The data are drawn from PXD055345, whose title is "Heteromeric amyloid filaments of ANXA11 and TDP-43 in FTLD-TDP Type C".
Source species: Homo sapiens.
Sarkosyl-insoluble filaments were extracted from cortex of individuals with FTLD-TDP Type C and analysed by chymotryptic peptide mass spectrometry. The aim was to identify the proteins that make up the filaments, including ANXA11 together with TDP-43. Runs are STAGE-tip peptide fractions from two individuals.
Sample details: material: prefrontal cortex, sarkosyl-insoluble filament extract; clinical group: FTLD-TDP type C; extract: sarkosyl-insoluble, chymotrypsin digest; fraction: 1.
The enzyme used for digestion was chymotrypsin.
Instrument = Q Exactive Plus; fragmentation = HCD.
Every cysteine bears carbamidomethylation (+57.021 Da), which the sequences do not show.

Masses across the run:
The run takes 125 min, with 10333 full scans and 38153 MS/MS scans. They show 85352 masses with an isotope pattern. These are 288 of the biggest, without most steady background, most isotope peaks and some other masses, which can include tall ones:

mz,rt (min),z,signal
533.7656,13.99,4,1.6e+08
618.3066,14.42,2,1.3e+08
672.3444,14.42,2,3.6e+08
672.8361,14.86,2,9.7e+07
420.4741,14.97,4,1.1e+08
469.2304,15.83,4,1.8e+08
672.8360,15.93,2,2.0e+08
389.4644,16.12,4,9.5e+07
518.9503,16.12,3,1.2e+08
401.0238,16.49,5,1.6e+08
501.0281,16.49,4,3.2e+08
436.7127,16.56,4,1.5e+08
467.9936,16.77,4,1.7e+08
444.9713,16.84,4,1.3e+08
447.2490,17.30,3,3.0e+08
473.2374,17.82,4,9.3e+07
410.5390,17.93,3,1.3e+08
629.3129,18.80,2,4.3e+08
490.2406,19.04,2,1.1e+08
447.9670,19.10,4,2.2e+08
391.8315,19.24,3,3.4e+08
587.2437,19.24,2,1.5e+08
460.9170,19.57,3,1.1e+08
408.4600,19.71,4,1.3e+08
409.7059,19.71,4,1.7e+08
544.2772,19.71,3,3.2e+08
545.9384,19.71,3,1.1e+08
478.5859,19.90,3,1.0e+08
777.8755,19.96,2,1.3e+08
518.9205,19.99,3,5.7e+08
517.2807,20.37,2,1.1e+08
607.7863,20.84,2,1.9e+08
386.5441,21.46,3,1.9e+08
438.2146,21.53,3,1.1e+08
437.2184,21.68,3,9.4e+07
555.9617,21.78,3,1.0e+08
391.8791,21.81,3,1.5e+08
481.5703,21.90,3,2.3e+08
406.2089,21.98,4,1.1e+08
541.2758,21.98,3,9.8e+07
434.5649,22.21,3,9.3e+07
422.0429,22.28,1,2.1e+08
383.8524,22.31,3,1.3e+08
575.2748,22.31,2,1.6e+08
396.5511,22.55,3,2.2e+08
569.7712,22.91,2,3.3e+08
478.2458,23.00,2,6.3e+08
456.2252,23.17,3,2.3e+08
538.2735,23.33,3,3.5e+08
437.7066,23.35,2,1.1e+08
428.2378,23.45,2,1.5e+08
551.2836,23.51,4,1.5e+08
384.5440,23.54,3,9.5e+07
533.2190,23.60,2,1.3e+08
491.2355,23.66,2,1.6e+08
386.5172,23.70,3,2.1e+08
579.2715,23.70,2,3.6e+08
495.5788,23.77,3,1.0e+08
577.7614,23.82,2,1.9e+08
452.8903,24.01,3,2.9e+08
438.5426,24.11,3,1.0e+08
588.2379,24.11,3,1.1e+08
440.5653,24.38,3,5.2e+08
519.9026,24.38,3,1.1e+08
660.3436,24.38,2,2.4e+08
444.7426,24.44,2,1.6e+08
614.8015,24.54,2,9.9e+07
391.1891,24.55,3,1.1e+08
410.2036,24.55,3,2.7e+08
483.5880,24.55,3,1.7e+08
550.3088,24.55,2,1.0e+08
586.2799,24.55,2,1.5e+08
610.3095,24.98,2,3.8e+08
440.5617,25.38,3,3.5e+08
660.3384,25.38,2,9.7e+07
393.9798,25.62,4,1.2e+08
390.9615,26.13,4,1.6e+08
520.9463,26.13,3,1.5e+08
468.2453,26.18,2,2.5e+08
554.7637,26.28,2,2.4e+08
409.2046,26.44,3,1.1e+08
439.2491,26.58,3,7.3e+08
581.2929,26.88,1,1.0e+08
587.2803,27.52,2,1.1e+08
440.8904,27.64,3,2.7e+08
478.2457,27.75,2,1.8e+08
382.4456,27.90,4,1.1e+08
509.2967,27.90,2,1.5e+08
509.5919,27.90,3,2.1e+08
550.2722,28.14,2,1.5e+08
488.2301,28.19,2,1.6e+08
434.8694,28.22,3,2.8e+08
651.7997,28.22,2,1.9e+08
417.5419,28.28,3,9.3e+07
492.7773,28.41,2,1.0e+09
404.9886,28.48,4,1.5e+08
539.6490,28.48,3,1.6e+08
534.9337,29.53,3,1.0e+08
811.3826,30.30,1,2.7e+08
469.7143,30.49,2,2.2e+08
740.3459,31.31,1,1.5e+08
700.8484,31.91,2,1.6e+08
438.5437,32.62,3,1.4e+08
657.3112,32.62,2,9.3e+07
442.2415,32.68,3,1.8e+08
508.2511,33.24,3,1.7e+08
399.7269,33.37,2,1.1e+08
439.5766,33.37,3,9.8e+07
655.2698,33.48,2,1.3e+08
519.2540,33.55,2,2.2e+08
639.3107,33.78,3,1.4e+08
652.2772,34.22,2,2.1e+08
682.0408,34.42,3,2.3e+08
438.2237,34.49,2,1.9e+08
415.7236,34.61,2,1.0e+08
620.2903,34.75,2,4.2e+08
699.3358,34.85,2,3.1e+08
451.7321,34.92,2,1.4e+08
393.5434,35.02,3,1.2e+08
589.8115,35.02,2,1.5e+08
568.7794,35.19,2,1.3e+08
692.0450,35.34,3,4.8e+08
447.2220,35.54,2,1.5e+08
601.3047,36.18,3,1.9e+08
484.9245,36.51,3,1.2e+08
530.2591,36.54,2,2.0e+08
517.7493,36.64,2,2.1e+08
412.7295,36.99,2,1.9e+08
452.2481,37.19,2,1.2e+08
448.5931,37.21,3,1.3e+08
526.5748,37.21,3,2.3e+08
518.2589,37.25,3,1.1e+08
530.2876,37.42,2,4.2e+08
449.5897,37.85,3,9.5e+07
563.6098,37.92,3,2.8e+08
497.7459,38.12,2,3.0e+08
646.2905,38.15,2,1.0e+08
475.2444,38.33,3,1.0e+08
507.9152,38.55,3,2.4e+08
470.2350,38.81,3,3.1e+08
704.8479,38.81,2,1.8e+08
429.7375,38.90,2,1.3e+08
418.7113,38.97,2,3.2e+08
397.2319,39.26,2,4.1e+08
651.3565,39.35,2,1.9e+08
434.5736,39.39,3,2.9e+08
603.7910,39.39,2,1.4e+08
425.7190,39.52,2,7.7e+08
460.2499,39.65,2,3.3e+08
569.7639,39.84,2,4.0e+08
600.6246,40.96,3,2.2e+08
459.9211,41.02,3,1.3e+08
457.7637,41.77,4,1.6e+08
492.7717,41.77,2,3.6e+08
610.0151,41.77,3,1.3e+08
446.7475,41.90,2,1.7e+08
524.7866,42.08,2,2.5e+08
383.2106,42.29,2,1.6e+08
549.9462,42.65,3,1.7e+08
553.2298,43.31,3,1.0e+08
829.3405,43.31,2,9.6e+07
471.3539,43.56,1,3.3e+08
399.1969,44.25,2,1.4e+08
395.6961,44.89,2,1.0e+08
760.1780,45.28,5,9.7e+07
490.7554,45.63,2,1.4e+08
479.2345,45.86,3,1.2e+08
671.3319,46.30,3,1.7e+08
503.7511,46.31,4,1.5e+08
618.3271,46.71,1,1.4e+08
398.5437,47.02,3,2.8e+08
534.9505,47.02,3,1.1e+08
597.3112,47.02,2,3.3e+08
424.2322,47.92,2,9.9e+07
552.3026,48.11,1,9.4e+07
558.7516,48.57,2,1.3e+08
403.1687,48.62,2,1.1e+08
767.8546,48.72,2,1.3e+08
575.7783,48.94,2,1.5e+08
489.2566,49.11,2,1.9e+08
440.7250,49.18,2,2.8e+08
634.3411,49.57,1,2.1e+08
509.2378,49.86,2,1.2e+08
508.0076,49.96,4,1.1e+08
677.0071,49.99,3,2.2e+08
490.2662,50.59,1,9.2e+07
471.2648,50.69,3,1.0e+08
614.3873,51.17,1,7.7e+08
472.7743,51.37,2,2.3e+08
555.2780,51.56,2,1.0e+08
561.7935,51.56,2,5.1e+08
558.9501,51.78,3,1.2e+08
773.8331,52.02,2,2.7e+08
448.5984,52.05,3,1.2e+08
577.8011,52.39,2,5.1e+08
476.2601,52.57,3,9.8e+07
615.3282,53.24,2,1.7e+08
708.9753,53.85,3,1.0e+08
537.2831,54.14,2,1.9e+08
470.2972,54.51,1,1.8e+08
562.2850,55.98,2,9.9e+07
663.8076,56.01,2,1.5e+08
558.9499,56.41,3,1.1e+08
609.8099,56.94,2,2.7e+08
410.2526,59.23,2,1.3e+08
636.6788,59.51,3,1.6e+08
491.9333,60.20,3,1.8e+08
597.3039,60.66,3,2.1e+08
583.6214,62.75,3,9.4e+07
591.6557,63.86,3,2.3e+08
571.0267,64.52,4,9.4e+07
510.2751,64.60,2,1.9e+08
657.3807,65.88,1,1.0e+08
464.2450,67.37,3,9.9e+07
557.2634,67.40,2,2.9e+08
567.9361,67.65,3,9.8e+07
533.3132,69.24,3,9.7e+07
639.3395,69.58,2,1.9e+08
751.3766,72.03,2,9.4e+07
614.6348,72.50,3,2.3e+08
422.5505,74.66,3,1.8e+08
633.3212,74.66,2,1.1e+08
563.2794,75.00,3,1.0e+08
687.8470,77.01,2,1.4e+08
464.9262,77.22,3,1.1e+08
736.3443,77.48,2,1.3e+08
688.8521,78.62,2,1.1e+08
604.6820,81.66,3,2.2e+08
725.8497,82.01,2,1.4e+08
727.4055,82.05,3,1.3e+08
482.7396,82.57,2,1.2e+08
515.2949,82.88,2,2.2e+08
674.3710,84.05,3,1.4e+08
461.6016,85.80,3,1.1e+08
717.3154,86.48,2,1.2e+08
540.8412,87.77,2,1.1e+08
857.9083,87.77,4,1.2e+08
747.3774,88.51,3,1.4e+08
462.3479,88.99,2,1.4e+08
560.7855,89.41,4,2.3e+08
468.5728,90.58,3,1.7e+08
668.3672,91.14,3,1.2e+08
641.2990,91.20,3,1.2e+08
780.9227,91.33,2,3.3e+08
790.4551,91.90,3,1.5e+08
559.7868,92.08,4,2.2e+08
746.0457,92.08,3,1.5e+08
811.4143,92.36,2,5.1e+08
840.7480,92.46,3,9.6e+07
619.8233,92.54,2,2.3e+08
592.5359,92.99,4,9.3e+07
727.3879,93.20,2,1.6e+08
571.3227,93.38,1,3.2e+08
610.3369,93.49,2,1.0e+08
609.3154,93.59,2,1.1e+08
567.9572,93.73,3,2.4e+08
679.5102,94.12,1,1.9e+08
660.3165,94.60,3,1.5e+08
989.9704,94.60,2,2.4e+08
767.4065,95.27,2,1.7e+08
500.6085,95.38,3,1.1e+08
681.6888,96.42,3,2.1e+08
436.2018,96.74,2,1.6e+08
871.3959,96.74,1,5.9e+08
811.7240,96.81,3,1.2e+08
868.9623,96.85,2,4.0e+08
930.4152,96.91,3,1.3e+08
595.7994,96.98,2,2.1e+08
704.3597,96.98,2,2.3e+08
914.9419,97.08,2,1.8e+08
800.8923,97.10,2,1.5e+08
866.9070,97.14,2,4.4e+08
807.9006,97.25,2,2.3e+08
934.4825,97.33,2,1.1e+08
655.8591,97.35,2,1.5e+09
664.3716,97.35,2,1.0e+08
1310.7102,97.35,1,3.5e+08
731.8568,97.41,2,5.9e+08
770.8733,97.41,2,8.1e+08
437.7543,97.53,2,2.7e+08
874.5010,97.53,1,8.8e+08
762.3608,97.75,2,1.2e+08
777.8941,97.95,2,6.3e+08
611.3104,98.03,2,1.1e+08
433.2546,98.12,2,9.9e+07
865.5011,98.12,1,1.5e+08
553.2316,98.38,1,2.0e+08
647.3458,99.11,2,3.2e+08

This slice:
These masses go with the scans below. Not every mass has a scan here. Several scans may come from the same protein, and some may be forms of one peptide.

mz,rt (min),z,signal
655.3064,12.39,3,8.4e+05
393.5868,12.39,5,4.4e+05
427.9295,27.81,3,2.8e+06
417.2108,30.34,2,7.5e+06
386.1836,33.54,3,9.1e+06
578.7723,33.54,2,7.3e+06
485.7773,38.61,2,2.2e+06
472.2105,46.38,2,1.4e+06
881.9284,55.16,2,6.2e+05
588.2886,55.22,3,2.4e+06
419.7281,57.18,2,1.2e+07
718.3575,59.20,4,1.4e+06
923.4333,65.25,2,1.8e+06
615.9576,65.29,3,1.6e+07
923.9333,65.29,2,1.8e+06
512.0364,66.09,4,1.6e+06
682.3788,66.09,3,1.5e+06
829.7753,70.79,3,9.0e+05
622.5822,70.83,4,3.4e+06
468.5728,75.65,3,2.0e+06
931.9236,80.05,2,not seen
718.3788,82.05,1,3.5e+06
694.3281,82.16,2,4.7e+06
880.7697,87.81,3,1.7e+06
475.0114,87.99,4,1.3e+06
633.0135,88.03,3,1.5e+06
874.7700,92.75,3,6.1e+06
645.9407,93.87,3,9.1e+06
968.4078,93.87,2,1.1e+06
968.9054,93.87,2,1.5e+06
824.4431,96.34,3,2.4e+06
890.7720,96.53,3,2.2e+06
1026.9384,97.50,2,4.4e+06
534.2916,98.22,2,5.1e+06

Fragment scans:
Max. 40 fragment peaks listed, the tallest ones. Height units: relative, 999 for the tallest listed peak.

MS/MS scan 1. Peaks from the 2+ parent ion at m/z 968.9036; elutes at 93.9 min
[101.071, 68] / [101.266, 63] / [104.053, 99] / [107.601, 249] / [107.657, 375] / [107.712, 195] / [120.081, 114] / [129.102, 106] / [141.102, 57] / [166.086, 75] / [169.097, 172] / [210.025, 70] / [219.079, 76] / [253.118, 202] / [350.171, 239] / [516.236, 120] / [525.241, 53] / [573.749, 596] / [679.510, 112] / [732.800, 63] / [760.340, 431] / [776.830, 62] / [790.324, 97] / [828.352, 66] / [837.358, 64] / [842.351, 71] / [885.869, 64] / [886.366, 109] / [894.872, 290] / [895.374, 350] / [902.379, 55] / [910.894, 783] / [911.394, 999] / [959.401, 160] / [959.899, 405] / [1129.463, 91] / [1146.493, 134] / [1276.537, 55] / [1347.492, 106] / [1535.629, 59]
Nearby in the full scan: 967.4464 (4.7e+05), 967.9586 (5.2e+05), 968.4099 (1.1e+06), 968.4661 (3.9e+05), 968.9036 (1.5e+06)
Ranked matches:
1. DWDRTSRNDFMGAMSF with an M+1 precursor [good, 90%]
Protein: Protein kinase C gamma type (PRKCG, P05129)
Peak assignments:
m/z 911.39: y15++ iso1
m/z 910.89: y15++
m/z 573.75: b9++
m/z 760.34: y13++
m/z 959.90: precursor-NH3++
m/z 253.12: y2
m/z 959.40: precursor-H2O++
m/z 1146.49: b9
m/z 516.24: b8++
m/z 120.08: Imm-F
m/z 886.37: b15++ iso1
m/z 104.05: Imm-M
m/z 790.32: y7
m/z 1129.46: b9-NH3
m/z 219.08: MS internal
m/z 166.09: y1
m/z 842.35: b14++
m/z 885.87: b15++
m/z 732.80: b12-NH3++
m/z 776.83: b13++
m/z 1535.63: b13-NH3
m/z 1276.54: b10-NH3
m/z 902.38: y15-NH3++

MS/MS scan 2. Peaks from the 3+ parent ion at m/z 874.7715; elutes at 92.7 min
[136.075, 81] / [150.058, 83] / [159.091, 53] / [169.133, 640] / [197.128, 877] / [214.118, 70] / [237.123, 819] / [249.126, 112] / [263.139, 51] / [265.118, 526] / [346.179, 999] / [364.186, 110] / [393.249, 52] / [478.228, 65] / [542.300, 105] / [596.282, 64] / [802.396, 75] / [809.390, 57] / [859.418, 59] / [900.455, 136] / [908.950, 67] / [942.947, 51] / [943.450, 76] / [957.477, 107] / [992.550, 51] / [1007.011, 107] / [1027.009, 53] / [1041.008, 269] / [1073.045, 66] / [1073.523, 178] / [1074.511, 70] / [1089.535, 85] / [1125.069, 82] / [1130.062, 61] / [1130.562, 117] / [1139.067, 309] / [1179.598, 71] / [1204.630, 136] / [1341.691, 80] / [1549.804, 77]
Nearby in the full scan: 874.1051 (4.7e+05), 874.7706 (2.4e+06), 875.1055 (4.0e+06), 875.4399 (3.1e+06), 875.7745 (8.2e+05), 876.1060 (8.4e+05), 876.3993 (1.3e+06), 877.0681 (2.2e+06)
Ranked matches:
1. TYVNPDFVHPDARSPTSPVPVPVM [good, 90%]
Protein: Protein kinase C gamma type (PRKCG, P05129)
Peak assignments:
m/z 346.18: y3
m/z 197.13: PV internal
m/z 237.12: a2
m/z 169.13: PV-CO internal
m/z 265.12: b2
m/z 1139.07: b21++
m/z 1041.01: b19++
m/z 1130.56: b21-NH3++
m/z 249.13: y2
m/z 364.19: b3
m/z 542.30: y5
m/z 1089.54: b20++
m/z 150.06: y1
m/z 136.08: Imm-Y
m/z 1549.80: y15
m/z 943.45: b17++ iso1
m/z 1179.60: y22++
m/z 214.12: VN internal
m/z 1073.05: y20++
m/z 478.23: b4
m/z 596.28: PDFVH internal
m/z 1130.06: y21++
m/z 393.25: PVPV internal
m/z 942.95: b17++
m/z 263.14: YV internal

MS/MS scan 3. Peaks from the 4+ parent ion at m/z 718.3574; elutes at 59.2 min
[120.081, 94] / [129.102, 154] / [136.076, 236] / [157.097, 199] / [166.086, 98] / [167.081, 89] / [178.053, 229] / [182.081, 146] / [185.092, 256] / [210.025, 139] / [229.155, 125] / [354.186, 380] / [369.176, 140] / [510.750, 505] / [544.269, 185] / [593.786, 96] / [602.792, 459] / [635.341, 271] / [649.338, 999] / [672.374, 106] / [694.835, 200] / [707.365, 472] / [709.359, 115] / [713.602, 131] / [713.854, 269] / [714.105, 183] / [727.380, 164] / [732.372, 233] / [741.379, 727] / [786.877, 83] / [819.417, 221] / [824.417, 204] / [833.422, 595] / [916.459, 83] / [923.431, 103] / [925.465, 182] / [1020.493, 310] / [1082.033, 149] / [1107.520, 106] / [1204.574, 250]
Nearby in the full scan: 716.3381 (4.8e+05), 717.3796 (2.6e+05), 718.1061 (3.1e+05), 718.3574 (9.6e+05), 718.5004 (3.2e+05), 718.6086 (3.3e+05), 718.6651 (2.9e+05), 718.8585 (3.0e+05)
Ranked matches:
1. ERVRMGPSSSPIPSPSPSPTDPKRCF with an M+1 precursor [good, 90%]
Protein: Protein kinase C gamma type (PRKCG, P05129)
Peak assignments:
m/z 649.34: b12++
m/z 741.38: b14++
m/z 833.42: b16++
m/z 510.75: y8++
m/z 707.37: y5
m/z 602.79: y10++
m/z 354.19: y5++
m/z 1020.49: y8
m/z 713.85: precursor-NH3++++
m/z 185.09: PS internal
m/z 1204.57: y10
m/z 732.37: b14-H2O++
m/z 824.42: b16-H2O++
m/z 694.84: y12++
m/z 157.10: PS-CO internal
m/z 544.27: b10++
m/z 714.11: precursor-NH3++++ iso1
m/z 925.47: b18++
m/z 1082.03: b21++
m/z 369.18: PSPS internal
m/z 713.60: precursor-H2O++++
m/z 1107.52: y9
m/z 166.09: y1
m/z 593.79: y10-H2O++
m/z 120.08: Imm-F
m/z 167.08: PS-H2O internal
m/z 786.88: y14++
m/z 916.46: b18-H2O++

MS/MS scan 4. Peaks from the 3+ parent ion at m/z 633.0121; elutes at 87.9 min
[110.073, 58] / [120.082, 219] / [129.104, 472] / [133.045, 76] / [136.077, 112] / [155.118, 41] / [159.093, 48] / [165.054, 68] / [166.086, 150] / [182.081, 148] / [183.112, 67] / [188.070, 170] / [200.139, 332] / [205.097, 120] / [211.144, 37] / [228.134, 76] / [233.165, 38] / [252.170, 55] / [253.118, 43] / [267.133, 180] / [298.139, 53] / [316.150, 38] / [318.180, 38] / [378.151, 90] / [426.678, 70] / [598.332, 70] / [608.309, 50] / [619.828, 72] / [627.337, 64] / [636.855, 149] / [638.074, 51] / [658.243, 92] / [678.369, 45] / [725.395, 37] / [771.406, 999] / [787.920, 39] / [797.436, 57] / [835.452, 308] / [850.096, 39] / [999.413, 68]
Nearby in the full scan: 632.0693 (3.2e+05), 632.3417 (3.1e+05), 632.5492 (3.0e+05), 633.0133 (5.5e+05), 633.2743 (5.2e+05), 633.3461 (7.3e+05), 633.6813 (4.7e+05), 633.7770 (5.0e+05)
Ranked matches:
1. NLKPGDVERRLSVEVW [good, 90%]
Protein: Protein kinase C gamma type (PRKCG, P05129)
Peak assignments:
m/z 771.41: y13++
m/z 200.14: a2
m/z 835.45: y14++
m/z 636.86: y10++
m/z 205.10: y1
m/z 228.13: b2
m/z 627.34: precursor-NH3+++
m/z 797.44: b14++
m/z 298.14: SVE-H2O internal
m/z 159.09: Imm-W
m/z 316.15: SVE internal

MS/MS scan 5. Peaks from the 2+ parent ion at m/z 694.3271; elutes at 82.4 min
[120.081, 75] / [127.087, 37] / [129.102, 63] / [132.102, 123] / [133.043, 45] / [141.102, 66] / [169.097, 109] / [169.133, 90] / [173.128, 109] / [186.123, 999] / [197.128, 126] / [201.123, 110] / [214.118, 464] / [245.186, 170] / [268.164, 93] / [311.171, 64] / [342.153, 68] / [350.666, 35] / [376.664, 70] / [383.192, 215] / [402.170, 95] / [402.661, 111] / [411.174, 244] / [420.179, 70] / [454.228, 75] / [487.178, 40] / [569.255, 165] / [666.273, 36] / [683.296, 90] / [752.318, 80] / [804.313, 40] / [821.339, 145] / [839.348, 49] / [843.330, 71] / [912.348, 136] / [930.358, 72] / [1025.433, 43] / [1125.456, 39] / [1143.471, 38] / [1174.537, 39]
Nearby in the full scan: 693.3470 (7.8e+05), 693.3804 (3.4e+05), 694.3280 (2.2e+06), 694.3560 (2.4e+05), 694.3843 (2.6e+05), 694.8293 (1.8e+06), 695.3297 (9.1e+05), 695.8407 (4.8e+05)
Ranked matches:
1. NVPVADADNCSLL [good, 90%]
Protein: Protein kinase C gamma type (PRKCG, P05129)
Peak assignments:
m/z 186.12: a2
m/z 214.12: b2
m/z 383.19: PVAD internal
m/z 245.19: y2
m/z 569.26: PVADAD internal
m/z 197.13: VP internal
m/z 132.10: y1
m/z 201.12: SL internal
m/z 173.13: SL-CO internal
m/z 268.16: PVA internal
m/z 169.13: VP-CO internal
m/z 454.23: PVADA internal
m/z 311.17: b3
m/z 133.04: Imm-C(cam)
m/z 1125.46: b11-H2O
m/z 1174.54: y11
m/z 1143.47: b11

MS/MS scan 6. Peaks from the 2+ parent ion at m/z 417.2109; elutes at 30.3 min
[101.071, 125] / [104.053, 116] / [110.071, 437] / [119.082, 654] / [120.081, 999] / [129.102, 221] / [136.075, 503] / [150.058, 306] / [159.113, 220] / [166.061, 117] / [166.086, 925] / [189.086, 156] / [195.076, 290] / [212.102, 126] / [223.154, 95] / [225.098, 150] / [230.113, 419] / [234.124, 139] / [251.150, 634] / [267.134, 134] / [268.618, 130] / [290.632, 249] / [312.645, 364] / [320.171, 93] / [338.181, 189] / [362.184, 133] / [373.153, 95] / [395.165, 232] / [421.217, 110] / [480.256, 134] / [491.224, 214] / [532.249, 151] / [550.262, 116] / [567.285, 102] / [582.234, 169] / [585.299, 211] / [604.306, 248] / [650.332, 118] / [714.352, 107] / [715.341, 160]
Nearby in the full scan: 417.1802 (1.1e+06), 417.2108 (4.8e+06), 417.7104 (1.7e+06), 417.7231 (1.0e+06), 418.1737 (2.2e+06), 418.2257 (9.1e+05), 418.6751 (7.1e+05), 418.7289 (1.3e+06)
Ranked matches:
1. TQLHSTF [firm, 99%]
Protein: Protein kinase C gamma type (PRKCG, P05129)
Peak assignments:
m/z 120.08: Imm-F
m/z 166.09: y1
m/z 251.15: LH internal
m/z 110.07: Imm-H
m/z 230.11: b2
m/z 604.31: y5
m/z 491.22: y4
m/z 338.18: LHS internal
m/z 715.34: y6-NH3
m/z 189.09: ST internal
m/z 225.10: HS internal
m/z 480.26: b4
m/z 267.13: y2
m/z 212.10: b2-H2O
m/z 101.07: Imm-Q
m/z 550.26: b5-NH3
m/z 714.35: y6-H2O
m/z 567.29: b5
m/z 223.15: LH-CO internal
m/z 320.17: LHS-H2O internal

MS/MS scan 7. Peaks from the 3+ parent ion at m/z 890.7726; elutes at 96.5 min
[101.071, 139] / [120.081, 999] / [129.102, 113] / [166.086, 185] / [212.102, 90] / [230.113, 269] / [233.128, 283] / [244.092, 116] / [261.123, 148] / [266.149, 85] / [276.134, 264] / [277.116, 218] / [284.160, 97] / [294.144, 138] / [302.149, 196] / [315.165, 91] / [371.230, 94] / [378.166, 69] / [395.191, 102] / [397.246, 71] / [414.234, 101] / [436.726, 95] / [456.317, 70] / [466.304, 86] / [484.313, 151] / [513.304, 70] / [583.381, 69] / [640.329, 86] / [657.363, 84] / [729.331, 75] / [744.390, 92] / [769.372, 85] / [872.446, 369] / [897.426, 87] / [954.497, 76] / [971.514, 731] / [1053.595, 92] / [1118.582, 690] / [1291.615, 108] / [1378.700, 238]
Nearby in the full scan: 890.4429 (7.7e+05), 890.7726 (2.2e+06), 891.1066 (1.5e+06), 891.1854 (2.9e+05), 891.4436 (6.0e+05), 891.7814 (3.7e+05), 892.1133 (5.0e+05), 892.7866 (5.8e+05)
Ranked matches:
1. KGQLTTDQVFPYPSVLNEEQTQF with an M+1 precursor [good, 85%]
Protein: Very long-chain specific acyl-CoA dehydrogenase, mitochondrial (ACADVL, P49748)
Peak assignments:
m/z 120.08: Imm-F
m/z 971.51: b9
m/z 1118.58: b10
m/z 872.45: b8
m/z 233.13: PY-CO internal
m/z 230.11: QT internal
m/z 276.13: y2-H2O
m/z 1378.70: b12
m/z 277.12: y2-NH3
m/z 166.09: y1
m/z 261.12: PY internal
m/z 101.07: Imm-Q
m/z 294.14: y2
m/z 244.09: DQ internal
m/z 1291.62: y11
m/z 395.19: y3
m/z 414.23: SVLN internal
m/z 284.16: PSV internal
m/z 436.73: b8++
m/z 744.39: b7
m/z 212.10: QT-H2O internal
m/z 640.33: PSVLNE internal
m/z 266.15: PSV-H2O internal
m/z 657.36: PYPSVL internal
m/z 397.25: PSVL internal
m/z 378.17: y3-NH3

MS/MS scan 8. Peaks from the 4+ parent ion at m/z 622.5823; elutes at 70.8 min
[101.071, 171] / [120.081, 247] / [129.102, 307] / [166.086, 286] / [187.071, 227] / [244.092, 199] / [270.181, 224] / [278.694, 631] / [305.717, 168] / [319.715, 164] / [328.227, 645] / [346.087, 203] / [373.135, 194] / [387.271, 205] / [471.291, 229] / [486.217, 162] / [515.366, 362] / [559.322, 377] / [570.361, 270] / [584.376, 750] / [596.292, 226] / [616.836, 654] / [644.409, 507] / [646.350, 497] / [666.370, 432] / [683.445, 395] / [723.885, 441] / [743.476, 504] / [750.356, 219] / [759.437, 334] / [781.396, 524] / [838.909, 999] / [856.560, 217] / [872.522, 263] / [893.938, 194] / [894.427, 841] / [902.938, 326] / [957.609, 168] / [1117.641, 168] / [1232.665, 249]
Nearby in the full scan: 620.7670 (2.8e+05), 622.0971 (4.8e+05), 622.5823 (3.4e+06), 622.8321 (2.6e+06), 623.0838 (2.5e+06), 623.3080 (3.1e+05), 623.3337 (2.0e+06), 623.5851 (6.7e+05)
Ranked matches:
1. KKDVIVQDDDVDCTLVEKRVL [firm, 99%]
Protein: Protein kinase C gamma type (PRKCG, P05129)
Peak assignments:
m/z 838.91: y14++
m/z 894.43: y15-NH3++
m/z 584.38: b5
m/z 616.84: y10++
m/z 781.40: y13++
m/z 644.41: y5
m/z 743.48: y6
m/z 723.89: y12++
m/z 666.37: y11++
m/z 683.45: b6
m/z 559.32: y9++
m/z 515.37: y4
m/z 902.94: y15++
m/z 129.10: b2++
m/z 1232.67: y10
m/z 471.29: b4
m/z 856.56: y7
m/z 387.27: y3
m/z 346.09: DDD internal
m/z 244.09: QD internal
m/z 893.94: y15-H2O++
m/z 101.07: Imm-Q
m/z 957.61: y8
m/z 1117.64: y9

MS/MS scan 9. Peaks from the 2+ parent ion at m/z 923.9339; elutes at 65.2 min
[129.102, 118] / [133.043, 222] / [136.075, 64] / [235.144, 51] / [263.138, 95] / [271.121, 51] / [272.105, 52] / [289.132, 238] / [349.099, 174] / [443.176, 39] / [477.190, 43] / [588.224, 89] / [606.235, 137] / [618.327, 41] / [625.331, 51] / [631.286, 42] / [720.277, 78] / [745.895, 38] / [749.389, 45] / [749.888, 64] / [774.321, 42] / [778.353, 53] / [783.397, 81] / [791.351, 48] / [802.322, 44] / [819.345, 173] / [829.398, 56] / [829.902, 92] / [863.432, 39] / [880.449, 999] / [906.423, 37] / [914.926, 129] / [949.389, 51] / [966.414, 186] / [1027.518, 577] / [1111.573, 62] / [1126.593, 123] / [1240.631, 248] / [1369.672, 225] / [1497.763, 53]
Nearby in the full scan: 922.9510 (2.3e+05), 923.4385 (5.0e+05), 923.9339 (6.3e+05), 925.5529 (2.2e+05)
Ranked matches:
1. GMCKENVFPGTTTRTF with an M+1 precursor [firm, 99%]
Protein: Protein kinase C gamma type (PRKCG, P05129)
Peak assignments:
m/z 880.45: y8
m/z 1027.52: y9
m/z 1240.63: y11
m/z 289.13: CK internal
m/z 1369.67: y12
m/z 133.04: Imm-C(cam)
m/z 966.41: b8
m/z 349.10: b3
m/z 819.35: b7
m/z 606.24: b5
m/z 914.93: precursor-NH3++
m/z 1126.59: y10
m/z 829.90: y14++ iso1
m/z 588.22: b5-H2O
m/z 783.40: y7
m/z 720.28: b6
m/z 749.89: y13++ iso1
m/z 829.40: y14++
m/z 1497.76: y13
m/z 949.39: b8-NH3
m/z 625.33: y5
m/z 791.35: a7
m/z 749.39: y13++
m/z 802.32: b7-NH3
m/z 477.19: b4
m/z 863.43: y8-NH3

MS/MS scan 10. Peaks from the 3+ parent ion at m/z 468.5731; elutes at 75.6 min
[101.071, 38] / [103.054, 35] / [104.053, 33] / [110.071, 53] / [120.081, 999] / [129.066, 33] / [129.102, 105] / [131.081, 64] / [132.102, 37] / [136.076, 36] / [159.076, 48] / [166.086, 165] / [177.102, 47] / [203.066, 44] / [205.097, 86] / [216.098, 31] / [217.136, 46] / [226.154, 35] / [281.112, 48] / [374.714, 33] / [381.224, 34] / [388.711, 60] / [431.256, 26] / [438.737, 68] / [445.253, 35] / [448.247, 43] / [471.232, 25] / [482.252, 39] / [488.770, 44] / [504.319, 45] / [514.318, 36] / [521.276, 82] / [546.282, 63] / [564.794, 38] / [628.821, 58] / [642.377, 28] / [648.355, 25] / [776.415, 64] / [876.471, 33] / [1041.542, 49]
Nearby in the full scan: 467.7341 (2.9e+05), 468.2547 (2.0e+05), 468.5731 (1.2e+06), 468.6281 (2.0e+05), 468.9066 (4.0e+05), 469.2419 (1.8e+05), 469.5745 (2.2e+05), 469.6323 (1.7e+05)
Ranked matches:
1. FGASPGRLHISDF [firm, 99%]
Protein: Protein kinase C gamma type (PRKCG, P05129)
Peak assignments:
m/z 120.08: Imm-F
m/z 166.09: y1
m/z 205.10: b2
m/z 521.28: y9++
m/z 131.08: AS-CO internal
m/z 628.82: y12++
m/z 110.07: Imm-H
m/z 1041.54: y9
m/z 159.08: AS internal
m/z 281.11: y2
m/z 177.10: a2
m/z 203.07: SD internal
m/z 564.79: y10++
m/z 101.07: GA-CO internal
m/z 129.07: GA internal
m/z 216.10: GAS internal

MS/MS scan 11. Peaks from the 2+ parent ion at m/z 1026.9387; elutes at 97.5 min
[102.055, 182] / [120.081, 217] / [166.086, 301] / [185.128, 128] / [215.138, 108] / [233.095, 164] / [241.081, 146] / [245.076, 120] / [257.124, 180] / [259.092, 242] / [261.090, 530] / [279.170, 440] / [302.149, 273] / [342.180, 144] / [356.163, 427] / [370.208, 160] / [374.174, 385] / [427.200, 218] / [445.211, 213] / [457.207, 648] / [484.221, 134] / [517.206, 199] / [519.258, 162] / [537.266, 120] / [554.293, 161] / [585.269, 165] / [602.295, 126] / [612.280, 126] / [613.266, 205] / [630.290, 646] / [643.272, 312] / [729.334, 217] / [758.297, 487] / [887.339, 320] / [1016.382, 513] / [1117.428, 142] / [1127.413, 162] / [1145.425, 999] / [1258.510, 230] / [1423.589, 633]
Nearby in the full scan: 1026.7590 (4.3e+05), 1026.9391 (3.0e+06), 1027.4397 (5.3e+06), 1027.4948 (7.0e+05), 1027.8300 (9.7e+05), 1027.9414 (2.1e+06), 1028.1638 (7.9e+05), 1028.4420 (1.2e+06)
Ranked matches:
1. EMLAGQPPFDGEDEEELF [good, 90%]
Protein: Protein kinase C gamma type (PRKCG, P05129)
Peak assignments:
m/z 457.21: PPFD internal
m/z 630.29: b6
m/z 1423.59: y12
m/z 261.09: b2
m/z 279.17: y2
m/z 356.16: b3-H2O
m/z 374.17: b3
m/z 643.27: PPFDGE internal
m/z 166.09: y1
m/z 259.09: EE internal
m/z 427.20: b4-H2O
m/z 120.08: Imm-F
m/z 445.21: b4
m/z 613.27: b6-NH3
m/z 102.06: a1
m/z 257.12: AGQ internal
m/z 233.10: a2
m/z 370.21: LAGQ internal
m/z 241.08: EE-H2O internal
m/z 342.18: PPF internal
m/z 484.22: b5-H2O
m/z 185.13: LA internal
m/z 602.30: a6
m/z 612.28: b6-H2O
m/z 245.08: ED internal

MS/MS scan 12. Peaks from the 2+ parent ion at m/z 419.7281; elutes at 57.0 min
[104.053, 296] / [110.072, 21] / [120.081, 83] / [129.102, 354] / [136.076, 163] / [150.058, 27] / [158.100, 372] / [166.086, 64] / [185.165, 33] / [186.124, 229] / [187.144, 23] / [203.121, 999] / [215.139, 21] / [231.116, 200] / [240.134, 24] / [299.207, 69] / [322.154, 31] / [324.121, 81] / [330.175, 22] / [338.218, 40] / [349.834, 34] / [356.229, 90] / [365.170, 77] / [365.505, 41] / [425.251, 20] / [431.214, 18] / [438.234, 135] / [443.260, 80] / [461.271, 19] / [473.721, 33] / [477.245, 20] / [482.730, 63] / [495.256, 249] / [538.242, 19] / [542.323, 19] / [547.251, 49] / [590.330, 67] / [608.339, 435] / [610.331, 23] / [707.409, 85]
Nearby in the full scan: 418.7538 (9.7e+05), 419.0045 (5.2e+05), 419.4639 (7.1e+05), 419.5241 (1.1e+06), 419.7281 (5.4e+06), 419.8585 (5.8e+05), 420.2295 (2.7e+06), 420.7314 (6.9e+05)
Ranked matches:
1. MVLGKGSF [firm, 99%]
Protein: Protein kinase C gamma type (PRKCG, P05129) (or a close relative)
Peak assignments:
m/z 203.12: a2
m/z 608.34: y6
m/z 104.05: Imm-M
m/z 495.26: y5
m/z 186.12: GK internal
m/z 231.12: b2
m/z 438.23: y4
m/z 356.23: LGKG internal
m/z 707.41: y7
m/z 120.08: Imm-F
m/z 299.21: LGK internal
m/z 590.33: y6-H2O
m/z 166.09: y1
m/z 330.18: GKGS internal
m/z 477.25: y5-H2O

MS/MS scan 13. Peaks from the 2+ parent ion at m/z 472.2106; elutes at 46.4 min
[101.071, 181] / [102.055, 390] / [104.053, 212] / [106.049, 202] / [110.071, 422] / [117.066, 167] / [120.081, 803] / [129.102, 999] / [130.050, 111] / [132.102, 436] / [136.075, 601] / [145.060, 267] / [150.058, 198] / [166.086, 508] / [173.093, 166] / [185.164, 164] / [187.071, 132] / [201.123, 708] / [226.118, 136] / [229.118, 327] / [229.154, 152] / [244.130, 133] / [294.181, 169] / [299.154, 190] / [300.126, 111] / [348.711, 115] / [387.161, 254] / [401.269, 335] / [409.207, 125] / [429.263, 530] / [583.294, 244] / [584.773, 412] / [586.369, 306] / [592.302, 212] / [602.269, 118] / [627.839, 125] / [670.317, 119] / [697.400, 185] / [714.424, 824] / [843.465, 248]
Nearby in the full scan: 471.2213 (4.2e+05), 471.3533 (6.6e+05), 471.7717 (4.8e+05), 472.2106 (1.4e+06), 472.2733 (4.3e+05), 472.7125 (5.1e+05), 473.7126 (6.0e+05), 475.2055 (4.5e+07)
Ranked matches:
1. SGENFDKF [good, 90%]
Protein: Protein kinase C gamma type (PRKCG, P05129)
Peak assignments:
m/z 120.08: Imm-F
m/z 166.09: y1
m/z 102.06: Imm-E
m/z 145.06: b2
m/z 294.18: y2
m/z 117.07: a2
m/z 409.21: y3
m/z 670.32: y5

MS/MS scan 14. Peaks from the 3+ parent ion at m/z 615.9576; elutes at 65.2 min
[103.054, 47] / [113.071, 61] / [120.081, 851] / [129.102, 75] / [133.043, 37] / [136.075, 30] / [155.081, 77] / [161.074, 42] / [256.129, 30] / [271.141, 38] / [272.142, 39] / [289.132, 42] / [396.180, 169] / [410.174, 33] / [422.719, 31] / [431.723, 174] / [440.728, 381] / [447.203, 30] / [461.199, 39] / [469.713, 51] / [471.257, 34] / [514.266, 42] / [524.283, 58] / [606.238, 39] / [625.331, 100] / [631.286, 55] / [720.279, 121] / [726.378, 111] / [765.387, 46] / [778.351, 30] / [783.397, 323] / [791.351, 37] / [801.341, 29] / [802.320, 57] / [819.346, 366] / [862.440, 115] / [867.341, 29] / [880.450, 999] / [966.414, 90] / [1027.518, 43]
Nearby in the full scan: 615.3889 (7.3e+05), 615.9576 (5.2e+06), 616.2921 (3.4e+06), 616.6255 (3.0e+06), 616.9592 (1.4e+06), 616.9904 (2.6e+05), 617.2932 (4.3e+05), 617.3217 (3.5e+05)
Ranked matches:
1. GMCKENVFPGTTTRTF [firm, 99%]
Protein: Protein kinase C gamma type (PRKCG, P05129)
Peak assignments:
m/z 880.45: y8
m/z 120.08: Imm-F
m/z 440.73: y8++
m/z 819.35: b7
m/z 783.40: y7
m/z 431.72: y8-H2O++
m/z 720.28: b6
m/z 862.44: y8-H2O
m/z 726.38: y6
m/z 625.33: y5
m/z 966.41: b8
m/z 155.08: PG internal
m/z 524.28: y4
m/z 802.32: b7-NH3
m/z 765.39: y7-H2O
m/z 1027.52: y9
m/z 289.13: CK internal
m/z 161.07: a2
m/z 514.27: y9++
m/z 606.24: b5
m/z 133.04: Imm-C(cam)
m/z 791.35: a7
m/z 471.26: KENV internal
m/z 410.17: b7++
m/z 256.13: PGT internal
m/z 801.34: b7-H2O

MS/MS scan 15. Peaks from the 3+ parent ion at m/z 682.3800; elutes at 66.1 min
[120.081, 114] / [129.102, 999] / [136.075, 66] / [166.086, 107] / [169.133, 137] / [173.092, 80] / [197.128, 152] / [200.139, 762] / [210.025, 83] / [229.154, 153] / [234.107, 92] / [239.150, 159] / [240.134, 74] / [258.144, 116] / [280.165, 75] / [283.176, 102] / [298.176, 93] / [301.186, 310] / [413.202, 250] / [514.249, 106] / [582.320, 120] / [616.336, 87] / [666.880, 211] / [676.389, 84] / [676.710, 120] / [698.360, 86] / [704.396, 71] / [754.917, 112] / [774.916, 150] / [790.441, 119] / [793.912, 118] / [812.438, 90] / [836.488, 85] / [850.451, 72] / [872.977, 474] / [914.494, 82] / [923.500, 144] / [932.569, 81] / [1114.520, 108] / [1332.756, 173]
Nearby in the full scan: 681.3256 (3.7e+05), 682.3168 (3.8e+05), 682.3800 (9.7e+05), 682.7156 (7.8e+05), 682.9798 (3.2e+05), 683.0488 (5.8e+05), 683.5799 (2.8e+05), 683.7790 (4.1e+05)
Ranked matches:
1. AKTPVTDPATGAVKEKITAF [good, 90%]
Protein: Very long-chain specific acyl-CoA dehydrogenase, mitochondrial (ACADVL, P49748)
Peak assignments:
m/z 200.14: b2
m/z 872.98: y17++
m/z 301.19: b3
m/z 413.20: PVTD internal
m/z 666.88: y13++
m/z 1332.76: y13
m/z 197.13: PV internal
m/z 774.92: y15++
m/z 923.50: y18++
m/z 169.13: PV-CO internal
m/z 676.71: precursor-NH3+++
m/z 582.32: y17+++
m/z 258.14: KE internal
m/z 120.08: Imm-F
m/z 166.09: y1
m/z 283.18: b3-H2O
m/z 298.18: TPV internal
m/z 836.49: y7
m/z 914.49: y18-H2O++
m/z 173.09: AT internal
m/z 280.17: TPV-H2O internal
m/z 240.13: KE-H2O internal

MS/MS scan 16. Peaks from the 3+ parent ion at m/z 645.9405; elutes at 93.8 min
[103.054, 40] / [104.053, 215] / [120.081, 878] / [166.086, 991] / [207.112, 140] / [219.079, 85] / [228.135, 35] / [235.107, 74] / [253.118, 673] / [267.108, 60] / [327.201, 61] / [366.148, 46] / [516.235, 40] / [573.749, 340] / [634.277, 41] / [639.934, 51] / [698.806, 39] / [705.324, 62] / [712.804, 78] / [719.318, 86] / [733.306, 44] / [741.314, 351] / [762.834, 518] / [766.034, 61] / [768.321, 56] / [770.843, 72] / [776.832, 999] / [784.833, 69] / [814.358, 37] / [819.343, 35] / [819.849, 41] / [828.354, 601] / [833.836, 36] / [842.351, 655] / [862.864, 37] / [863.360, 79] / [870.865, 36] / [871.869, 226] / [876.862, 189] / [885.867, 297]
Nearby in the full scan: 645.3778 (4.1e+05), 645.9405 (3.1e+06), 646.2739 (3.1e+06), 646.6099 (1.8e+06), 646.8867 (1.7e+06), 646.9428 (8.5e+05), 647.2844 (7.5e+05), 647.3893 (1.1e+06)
Ranked matches:
1. DWDRTSRNDFMGAMSF [good, 90%]
Protein: Protein kinase C gamma type (PRKCG, P05129)
Peak assignments:
m/z 776.83: b13++
m/z 166.09: y1
m/z 120.08: Imm-F
m/z 253.12: y2
m/z 842.35: b14++
m/z 741.31: b12++
m/z 573.75: b9++
m/z 885.87: b15++
m/z 104.05: Imm-M
m/z 876.86: b15-H2O++
m/z 219.08: MS internal
m/z 712.80: b11++
m/z 235.11: y2-H2O
m/z 768.32: b13-NH3++
m/z 639.93: precursor-H2O+++
m/z 366.15: y3-H2O
m/z 516.24: b8++
m/z 833.84: b14-NH3++

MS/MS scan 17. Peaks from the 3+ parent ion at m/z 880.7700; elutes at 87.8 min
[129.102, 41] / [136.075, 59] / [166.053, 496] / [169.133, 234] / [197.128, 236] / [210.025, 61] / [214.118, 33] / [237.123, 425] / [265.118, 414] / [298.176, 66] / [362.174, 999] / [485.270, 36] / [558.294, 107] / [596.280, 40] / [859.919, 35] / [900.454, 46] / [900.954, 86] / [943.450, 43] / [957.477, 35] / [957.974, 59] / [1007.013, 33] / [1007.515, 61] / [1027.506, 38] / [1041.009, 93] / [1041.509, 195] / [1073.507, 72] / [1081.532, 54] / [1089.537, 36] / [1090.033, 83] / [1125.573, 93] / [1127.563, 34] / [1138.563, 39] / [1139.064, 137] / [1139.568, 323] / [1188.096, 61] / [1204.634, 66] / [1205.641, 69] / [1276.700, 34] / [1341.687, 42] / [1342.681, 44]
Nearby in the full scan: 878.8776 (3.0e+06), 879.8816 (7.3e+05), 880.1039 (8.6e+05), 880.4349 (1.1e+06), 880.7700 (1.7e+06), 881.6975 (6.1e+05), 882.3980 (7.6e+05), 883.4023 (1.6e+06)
Ranked matches:
1. TYVNPDFVHPDARSPTSPVPVPVM[Oxidation] with an M+2 precursor [fair, 80%]
2. TYVN[Deamidated]PDFVHPDARSPTSPVPVPVM[Oxidation] with an M+1 precursor [speculative, 5%]
Deamidation and a 13C precursor both add about 1 Da.
Protein: Protein kinase C gamma type (PRKCG, P05129)
Peak assignments, taking the likeliest candidate:
m/z 362.17: y3
m/z 166.05: y1
m/z 237.12: a2
m/z 265.12: b2
m/z 1139.57: b21++ iso1
m/z 197.13: PV internal
m/z 169.13: PV-CO internal
m/z 1041.51: b19++ iso1
m/z 1139.06: b21++
m/z 558.29: y5
m/z 1041.01: b19++
m/z 1090.03: b20++ iso1
m/z 1073.51: b9
m/z 298.18: y3-CH4SO
m/z 136.08: Imm-Y
m/z 596.28: PDFVH internal
m/z 1089.54: b20++
m/z 214.12: VN internal

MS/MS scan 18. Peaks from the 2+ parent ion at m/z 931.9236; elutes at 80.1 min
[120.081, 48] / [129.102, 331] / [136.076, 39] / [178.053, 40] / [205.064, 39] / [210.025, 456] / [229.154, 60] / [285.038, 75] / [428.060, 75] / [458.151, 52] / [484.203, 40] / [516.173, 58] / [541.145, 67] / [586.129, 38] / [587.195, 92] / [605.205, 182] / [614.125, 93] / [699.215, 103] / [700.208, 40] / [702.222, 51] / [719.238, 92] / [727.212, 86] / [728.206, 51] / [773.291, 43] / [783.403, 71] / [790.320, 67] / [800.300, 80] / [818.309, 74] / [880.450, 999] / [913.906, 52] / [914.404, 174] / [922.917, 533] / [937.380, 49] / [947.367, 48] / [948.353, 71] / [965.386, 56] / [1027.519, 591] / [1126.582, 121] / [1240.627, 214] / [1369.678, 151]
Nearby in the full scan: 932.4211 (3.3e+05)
Ranked matches:
1. GM[Oxidation]CKENVFPGTTTRTF with an M+1 precursor [good, 90%]
Protein: Protein kinase C gamma type (PRKCG, P05129)
Peak assignments:
m/z 880.45: y8
m/z 1027.52: y9
m/z 922.92: precursor-NH3++
m/z 1240.63: y11
m/z 605.21: b5-NH3
m/z 1369.68: y12
m/z 1126.58: y10
m/z 818.31: b7-NH3
m/z 783.40: y7
m/z 965.39: b8-NH3
m/z 120.08: Imm-F
m/z 205.06: b2

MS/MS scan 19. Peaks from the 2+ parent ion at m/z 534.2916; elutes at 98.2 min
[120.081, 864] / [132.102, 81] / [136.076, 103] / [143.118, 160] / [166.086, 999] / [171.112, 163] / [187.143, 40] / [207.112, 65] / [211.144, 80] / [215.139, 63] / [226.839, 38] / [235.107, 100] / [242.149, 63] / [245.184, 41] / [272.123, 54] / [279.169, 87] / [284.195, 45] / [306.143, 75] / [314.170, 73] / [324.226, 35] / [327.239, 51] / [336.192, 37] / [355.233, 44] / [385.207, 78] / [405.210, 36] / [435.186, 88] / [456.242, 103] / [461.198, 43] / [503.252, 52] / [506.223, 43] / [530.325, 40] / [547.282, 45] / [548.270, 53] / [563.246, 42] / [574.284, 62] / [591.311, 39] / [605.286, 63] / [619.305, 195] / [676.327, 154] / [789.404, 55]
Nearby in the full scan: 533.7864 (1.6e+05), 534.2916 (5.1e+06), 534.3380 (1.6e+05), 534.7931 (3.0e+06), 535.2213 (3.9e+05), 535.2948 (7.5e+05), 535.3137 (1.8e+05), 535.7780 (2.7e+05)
Ranked matches:
1. YAAEIAIGLF [firm, 99%]
Protein: Protein kinase C gamma type (PRKCG, P05129) (or a close relative)
Peak assignments:
m/z 166.09: y1
m/z 120.08: Imm-F
m/z 619.31: b6
m/z 171.11: IG internal
m/z 143.12: IG-CO internal
m/z 136.08: Imm-Y
m/z 235.11: b2
m/z 435.19: b4
m/z 279.17: y2
m/z 385.21: AAEI internal
m/z 306.14: b3
m/z 314.17: AEI internal
m/z 207.11: a2
m/z 242.15: AIG internal
m/z 789.40: b8
m/z 272.12: AAE internal
m/z 548.27: b5
m/z 284.20: IGL internal
m/z 355.23: IAIG internal
m/z 591.31: a6
m/z 336.19: y3

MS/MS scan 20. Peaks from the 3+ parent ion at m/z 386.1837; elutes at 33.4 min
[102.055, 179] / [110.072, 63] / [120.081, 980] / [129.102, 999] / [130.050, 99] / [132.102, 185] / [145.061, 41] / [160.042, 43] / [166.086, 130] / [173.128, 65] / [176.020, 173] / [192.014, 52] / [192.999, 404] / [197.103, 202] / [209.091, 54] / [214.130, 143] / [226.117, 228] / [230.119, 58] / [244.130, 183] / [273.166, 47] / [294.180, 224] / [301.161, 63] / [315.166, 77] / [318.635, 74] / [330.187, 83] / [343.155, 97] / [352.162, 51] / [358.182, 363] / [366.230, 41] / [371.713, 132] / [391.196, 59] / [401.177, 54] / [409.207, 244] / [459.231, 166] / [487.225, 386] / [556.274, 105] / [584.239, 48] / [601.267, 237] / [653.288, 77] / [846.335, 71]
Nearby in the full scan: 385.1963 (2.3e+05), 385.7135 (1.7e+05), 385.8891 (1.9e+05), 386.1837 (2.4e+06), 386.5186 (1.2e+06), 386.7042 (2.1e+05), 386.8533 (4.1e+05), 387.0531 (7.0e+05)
Against scan 13, the neutral mass is about 213.12 Da heavier. The peaks in common include that scan's y1, y2 and y3. Shifted by that mass: scan 13's b2 to 358.18 (b4 here).
Ranked matches:
1. GRSGENFDKF [firm, 99%]
Protein: Protein kinase C gamma type (PRKCG, P05129)
Peak assignments:
m/z 120.08: Imm-F
m/z 487.23: b5
m/z 358.18: b4
m/z 409.21: y3
m/z 601.27: b6
m/z 294.18: y2
m/z 197.10: b2-NH3
m/z 244.13: DK internal
m/z 102.06: Imm-E
m/z 459.23: a5
m/z 214.13: b2
m/z 166.09: y1
m/z 556.27: y4
m/z 330.19: a4
m/z 653.29: y5-NH3
m/z 846.34: b8-NH3
m/z 301.16: b3
m/z 391.20: y3-H2O
m/z 584.24: b6-NH3
m/z 273.17: a3
m/z 145.06: SG internal

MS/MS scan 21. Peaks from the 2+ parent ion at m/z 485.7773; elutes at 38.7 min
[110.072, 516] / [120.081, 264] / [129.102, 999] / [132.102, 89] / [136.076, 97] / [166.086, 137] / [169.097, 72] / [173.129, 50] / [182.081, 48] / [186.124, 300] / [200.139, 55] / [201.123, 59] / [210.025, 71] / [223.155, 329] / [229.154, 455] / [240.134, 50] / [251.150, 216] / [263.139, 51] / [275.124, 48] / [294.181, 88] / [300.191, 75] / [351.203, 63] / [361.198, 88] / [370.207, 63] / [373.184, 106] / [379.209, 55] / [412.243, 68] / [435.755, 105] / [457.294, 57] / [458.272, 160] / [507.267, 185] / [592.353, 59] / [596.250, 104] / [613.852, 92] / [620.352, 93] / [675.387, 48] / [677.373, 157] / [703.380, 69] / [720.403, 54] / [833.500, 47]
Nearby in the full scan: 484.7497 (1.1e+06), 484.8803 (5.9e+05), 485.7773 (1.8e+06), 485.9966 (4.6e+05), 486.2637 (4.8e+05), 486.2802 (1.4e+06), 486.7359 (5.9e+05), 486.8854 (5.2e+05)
Ranked matches:
1. HIQQLGKF [firm, 99%]
Protein: Protein kinase C gamma type (PRKCG, P05129)
Peak assignments:
m/z 110.07: Imm-H
m/z 223.16: a2
m/z 186.12: GK internal
m/z 120.08: Imm-F
m/z 251.15: b2
m/z 507.27: b4
m/z 677.37: b6
m/z 166.09: y1
m/z 620.35: b5
m/z 361.20: b3-H2O
m/z 294.18: y2
m/z 703.38: y6-NH3
m/z 370.21: IQQ internal
m/z 351.20: y3
m/z 592.35: a5
m/z 379.21: b3
m/z 720.40: y6

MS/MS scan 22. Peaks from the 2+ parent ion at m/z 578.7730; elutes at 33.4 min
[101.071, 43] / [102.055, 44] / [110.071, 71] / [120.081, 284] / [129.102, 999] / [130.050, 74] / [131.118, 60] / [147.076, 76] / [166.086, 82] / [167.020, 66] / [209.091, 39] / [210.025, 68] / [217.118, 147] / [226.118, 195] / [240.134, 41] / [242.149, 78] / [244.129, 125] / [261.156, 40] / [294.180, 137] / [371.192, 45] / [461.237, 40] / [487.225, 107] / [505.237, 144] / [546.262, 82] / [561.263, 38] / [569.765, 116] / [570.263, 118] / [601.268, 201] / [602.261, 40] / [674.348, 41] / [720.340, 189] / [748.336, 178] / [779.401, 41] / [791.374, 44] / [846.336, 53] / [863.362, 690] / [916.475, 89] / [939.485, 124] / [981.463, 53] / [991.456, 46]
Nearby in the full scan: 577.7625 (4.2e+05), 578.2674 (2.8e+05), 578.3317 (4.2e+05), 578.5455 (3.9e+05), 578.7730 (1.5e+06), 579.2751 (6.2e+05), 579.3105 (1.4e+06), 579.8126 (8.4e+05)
The same neutral mass as scan 20, at another charge and at about the same time. Shared peaks include scan 20's b5, b6, y1 and y2.
Ranked matches:
1. GRSGENFDKF [firm, 99%]
Protein: Protein kinase C gamma type (PRKCG, P05129)
Peak assignments:
m/z 863.36: b8
m/z 120.08: Imm-F
m/z 601.27: b6
m/z 720.34: a7
m/z 748.34: b7
m/z 505.24: NFDK internal
m/z 294.18: y2
m/z 570.26: precursor-NH3++
m/z 569.77: precursor-H2O++
m/z 487.23: b5
m/z 166.09: y1
m/z 846.34: b8-NH3
m/z 991.46: b9
m/z 102.06: Imm-E

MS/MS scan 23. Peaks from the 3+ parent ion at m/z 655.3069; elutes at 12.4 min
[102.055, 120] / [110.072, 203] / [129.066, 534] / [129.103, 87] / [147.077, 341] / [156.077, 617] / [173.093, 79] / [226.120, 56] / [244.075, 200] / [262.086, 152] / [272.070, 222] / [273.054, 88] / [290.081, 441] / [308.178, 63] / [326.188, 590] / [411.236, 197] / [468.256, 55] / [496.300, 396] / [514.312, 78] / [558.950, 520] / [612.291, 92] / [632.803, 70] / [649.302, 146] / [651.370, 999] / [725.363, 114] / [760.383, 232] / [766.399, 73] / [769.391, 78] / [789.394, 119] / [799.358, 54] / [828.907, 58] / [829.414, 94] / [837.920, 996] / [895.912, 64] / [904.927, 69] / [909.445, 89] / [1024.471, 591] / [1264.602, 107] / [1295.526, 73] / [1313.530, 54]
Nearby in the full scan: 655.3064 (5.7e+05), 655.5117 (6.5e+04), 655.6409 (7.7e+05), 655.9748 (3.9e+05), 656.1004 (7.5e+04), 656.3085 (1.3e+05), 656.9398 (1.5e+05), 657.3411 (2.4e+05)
Ranked matches:
1. ECPGAGKGPQTDDPRNKH [good, 90%]
Protein: Protein kinase C gamma type (PRKCG, P05129)
Peak assignments:
m/z 651.37: y5
m/z 837.92: y16++
m/z 156.08: y1
m/z 326.19: y5++
m/z 129.07: GA internal
m/z 558.95: y16+++
m/z 290.08: b2
m/z 496.30: PRNK internal
m/z 272.07: b2-H2O
m/z 110.07: Imm-H
m/z 411.24: KGPQ internal
m/z 262.09: a2
m/z 649.30: precursor-H2O+++
m/z 102.06: a1
m/z 789.39: y15++
m/z 725.36: y13++
m/z 1264.60: y11
m/z 829.41: y16-NH3++
m/z 612.29: y17+++
m/z 766.40: y6
m/z 1295.53: b13-H2O
m/z 632.80: y11++
m/z 904.93: b17++
m/z 895.91: b17-H2O++
m/z 828.91: y16-H2O++
m/z 226.12: PQ internal
m/z 468.26: PGAGKG internal

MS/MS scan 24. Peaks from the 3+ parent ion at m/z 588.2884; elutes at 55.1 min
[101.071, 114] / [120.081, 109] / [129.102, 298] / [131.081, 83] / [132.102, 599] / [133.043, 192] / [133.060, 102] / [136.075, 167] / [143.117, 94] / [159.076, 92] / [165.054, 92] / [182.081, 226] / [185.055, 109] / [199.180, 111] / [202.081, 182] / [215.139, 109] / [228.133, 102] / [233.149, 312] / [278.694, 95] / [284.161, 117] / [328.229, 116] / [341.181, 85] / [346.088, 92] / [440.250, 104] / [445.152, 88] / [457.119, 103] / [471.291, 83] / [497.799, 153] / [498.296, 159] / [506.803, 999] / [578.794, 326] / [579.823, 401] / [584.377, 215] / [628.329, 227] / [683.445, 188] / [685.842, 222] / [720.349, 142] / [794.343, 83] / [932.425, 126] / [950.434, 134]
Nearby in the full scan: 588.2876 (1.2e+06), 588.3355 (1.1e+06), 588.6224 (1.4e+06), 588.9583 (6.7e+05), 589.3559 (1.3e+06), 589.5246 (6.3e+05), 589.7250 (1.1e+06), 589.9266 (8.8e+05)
Relative to scan 8, this peptide measures about 724.46 Da lighter. Shared peaks include scan 8's b2++, b4, b5 and b6. Shifted by that mass: that scan's y7 to 132.10 (y1 here), y8 to 233.15 (y2 here).
Ranked matches:
1. KKDVIVQDDDVDCTL [firm, 99%]
Protein: Protein kinase C gamma type (PRKCG, P05129)
Peak assignments:
m/z 132.10: y1
m/z 578.79: b10++
m/z 233.15: y2
m/z 129.10: b2++
m/z 628.33: b11++
m/z 685.84: b12++
m/z 584.38: b5
m/z 133.04: Imm-C(cam)
m/z 683.45: b6
m/z 101.07: Imm-Q
m/z 215.14: y2-H2O
m/z 346.09: DDD internal
m/z 445.15: DDDV internal
m/z 471.29: b4

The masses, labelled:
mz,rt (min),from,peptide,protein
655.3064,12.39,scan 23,ECPGAGKGPQTDDPRNKH,PRKCG
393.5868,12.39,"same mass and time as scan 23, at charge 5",ECPGAGKGPQTDDPRNKH,PRKCG
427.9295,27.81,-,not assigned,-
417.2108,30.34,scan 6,TQLHSTF,PRKCG
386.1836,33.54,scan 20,GRSGENFDKF,PRKCG
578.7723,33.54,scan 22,GRSGENFDKF,PRKCG
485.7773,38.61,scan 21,HIQQLGKF,PRKCG
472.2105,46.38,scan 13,SGENFDKF,PRKCG
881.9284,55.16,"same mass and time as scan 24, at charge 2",KKDVIVQDDDVDCTL,PRKCG
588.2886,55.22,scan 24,KKDVIVQDDDVDCTL,PRKCG
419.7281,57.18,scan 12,MVLGKGSF,PRKCG (or a close relative)
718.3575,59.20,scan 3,ERVRMGPSSSPIPSPSPSPTDPKRCF with an M+1 precursor,PRKCG
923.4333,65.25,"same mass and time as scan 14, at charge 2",GMCKENVFPGTTTRTF,PRKCG
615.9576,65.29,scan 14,GMCKENVFPGTTTRTF,PRKCG
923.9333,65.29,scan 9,GMCKENVFPGTTTRTF with an M+1 precursor,PRKCG
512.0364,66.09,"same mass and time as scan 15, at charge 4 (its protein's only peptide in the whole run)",AKTPVTDPATGAVKEKITAF,ACADVL (rests on one peptide)
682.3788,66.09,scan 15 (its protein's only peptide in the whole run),AKTPVTDPATGAVKEKITAF,ACADVL (rests on one peptide)
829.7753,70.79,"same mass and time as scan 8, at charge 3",KKDVIVQDDDVDCTLVEKRVL,PRKCG
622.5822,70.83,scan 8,KKDVIVQDDDVDCTLVEKRVL,PRKCG
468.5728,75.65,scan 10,FGASPGRLHISDF,PRKCG
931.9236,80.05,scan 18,GM[Oxidation]CKENVFPGTTTRTF with an M+1 precursor,PRKCG
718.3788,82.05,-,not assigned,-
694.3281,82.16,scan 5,NVPVADADNCSLL,PRKCG
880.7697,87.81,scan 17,TYVNPDFVHPDARSPTSPVPVPVM[Oxidation] with an M+2 precursor (uncertain),PRKCG
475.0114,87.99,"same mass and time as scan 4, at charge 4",NLKPGDVERRLSVEVW,PRKCG
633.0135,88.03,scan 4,NLKPGDVERRLSVEVW,PRKCG
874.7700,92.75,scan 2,TYVNPDFVHPDARSPTSPVPVPVM,PRKCG
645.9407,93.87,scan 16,DWDRTSRNDFMGAMSF,PRKCG
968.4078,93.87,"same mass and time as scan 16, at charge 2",DWDRTSRNDFMGAMSF,PRKCG
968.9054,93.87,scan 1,DWDRTSRNDFMGAMSF with an M+1 precursor,PRKCG
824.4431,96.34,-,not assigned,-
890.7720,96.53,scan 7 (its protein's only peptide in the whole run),KGQLTTDQVFPYPSVLNEEQTQF with an M+1 precursor,ACADVL (rests on one peptide)
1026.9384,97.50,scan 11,EMLAGQPPFDGEDEEELF,PRKCG
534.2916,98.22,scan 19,YAAEIAIGLF,PRKCG (or a close relative)

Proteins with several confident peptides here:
- Scans 1, 2, 3, 4, 5, 6, 8, 9, 10, 11, 12, 13, 14, 16, 17, 18, 19, 20, 21, 22, 23 and 24: 17 peptides of Protein kinase C gamma type (PRKCG, P05129). These scans cover residues 84-101, 230-261, 287-299, 313-351, 355-362, 383-403, 418-424, 445-452, 460-469, 500-515, 547-564, 637-646 and 674-697 of its 697 residues. 2 of the peptides could also come from a close relative.
- Scans 7 and 15: 2 peptides of Very long-chain specific acyl-CoA dehydrogenase, mitochondrial (ACADVL, P49748). These scans cover residues 79-101 and 263-282 of its 655 residues.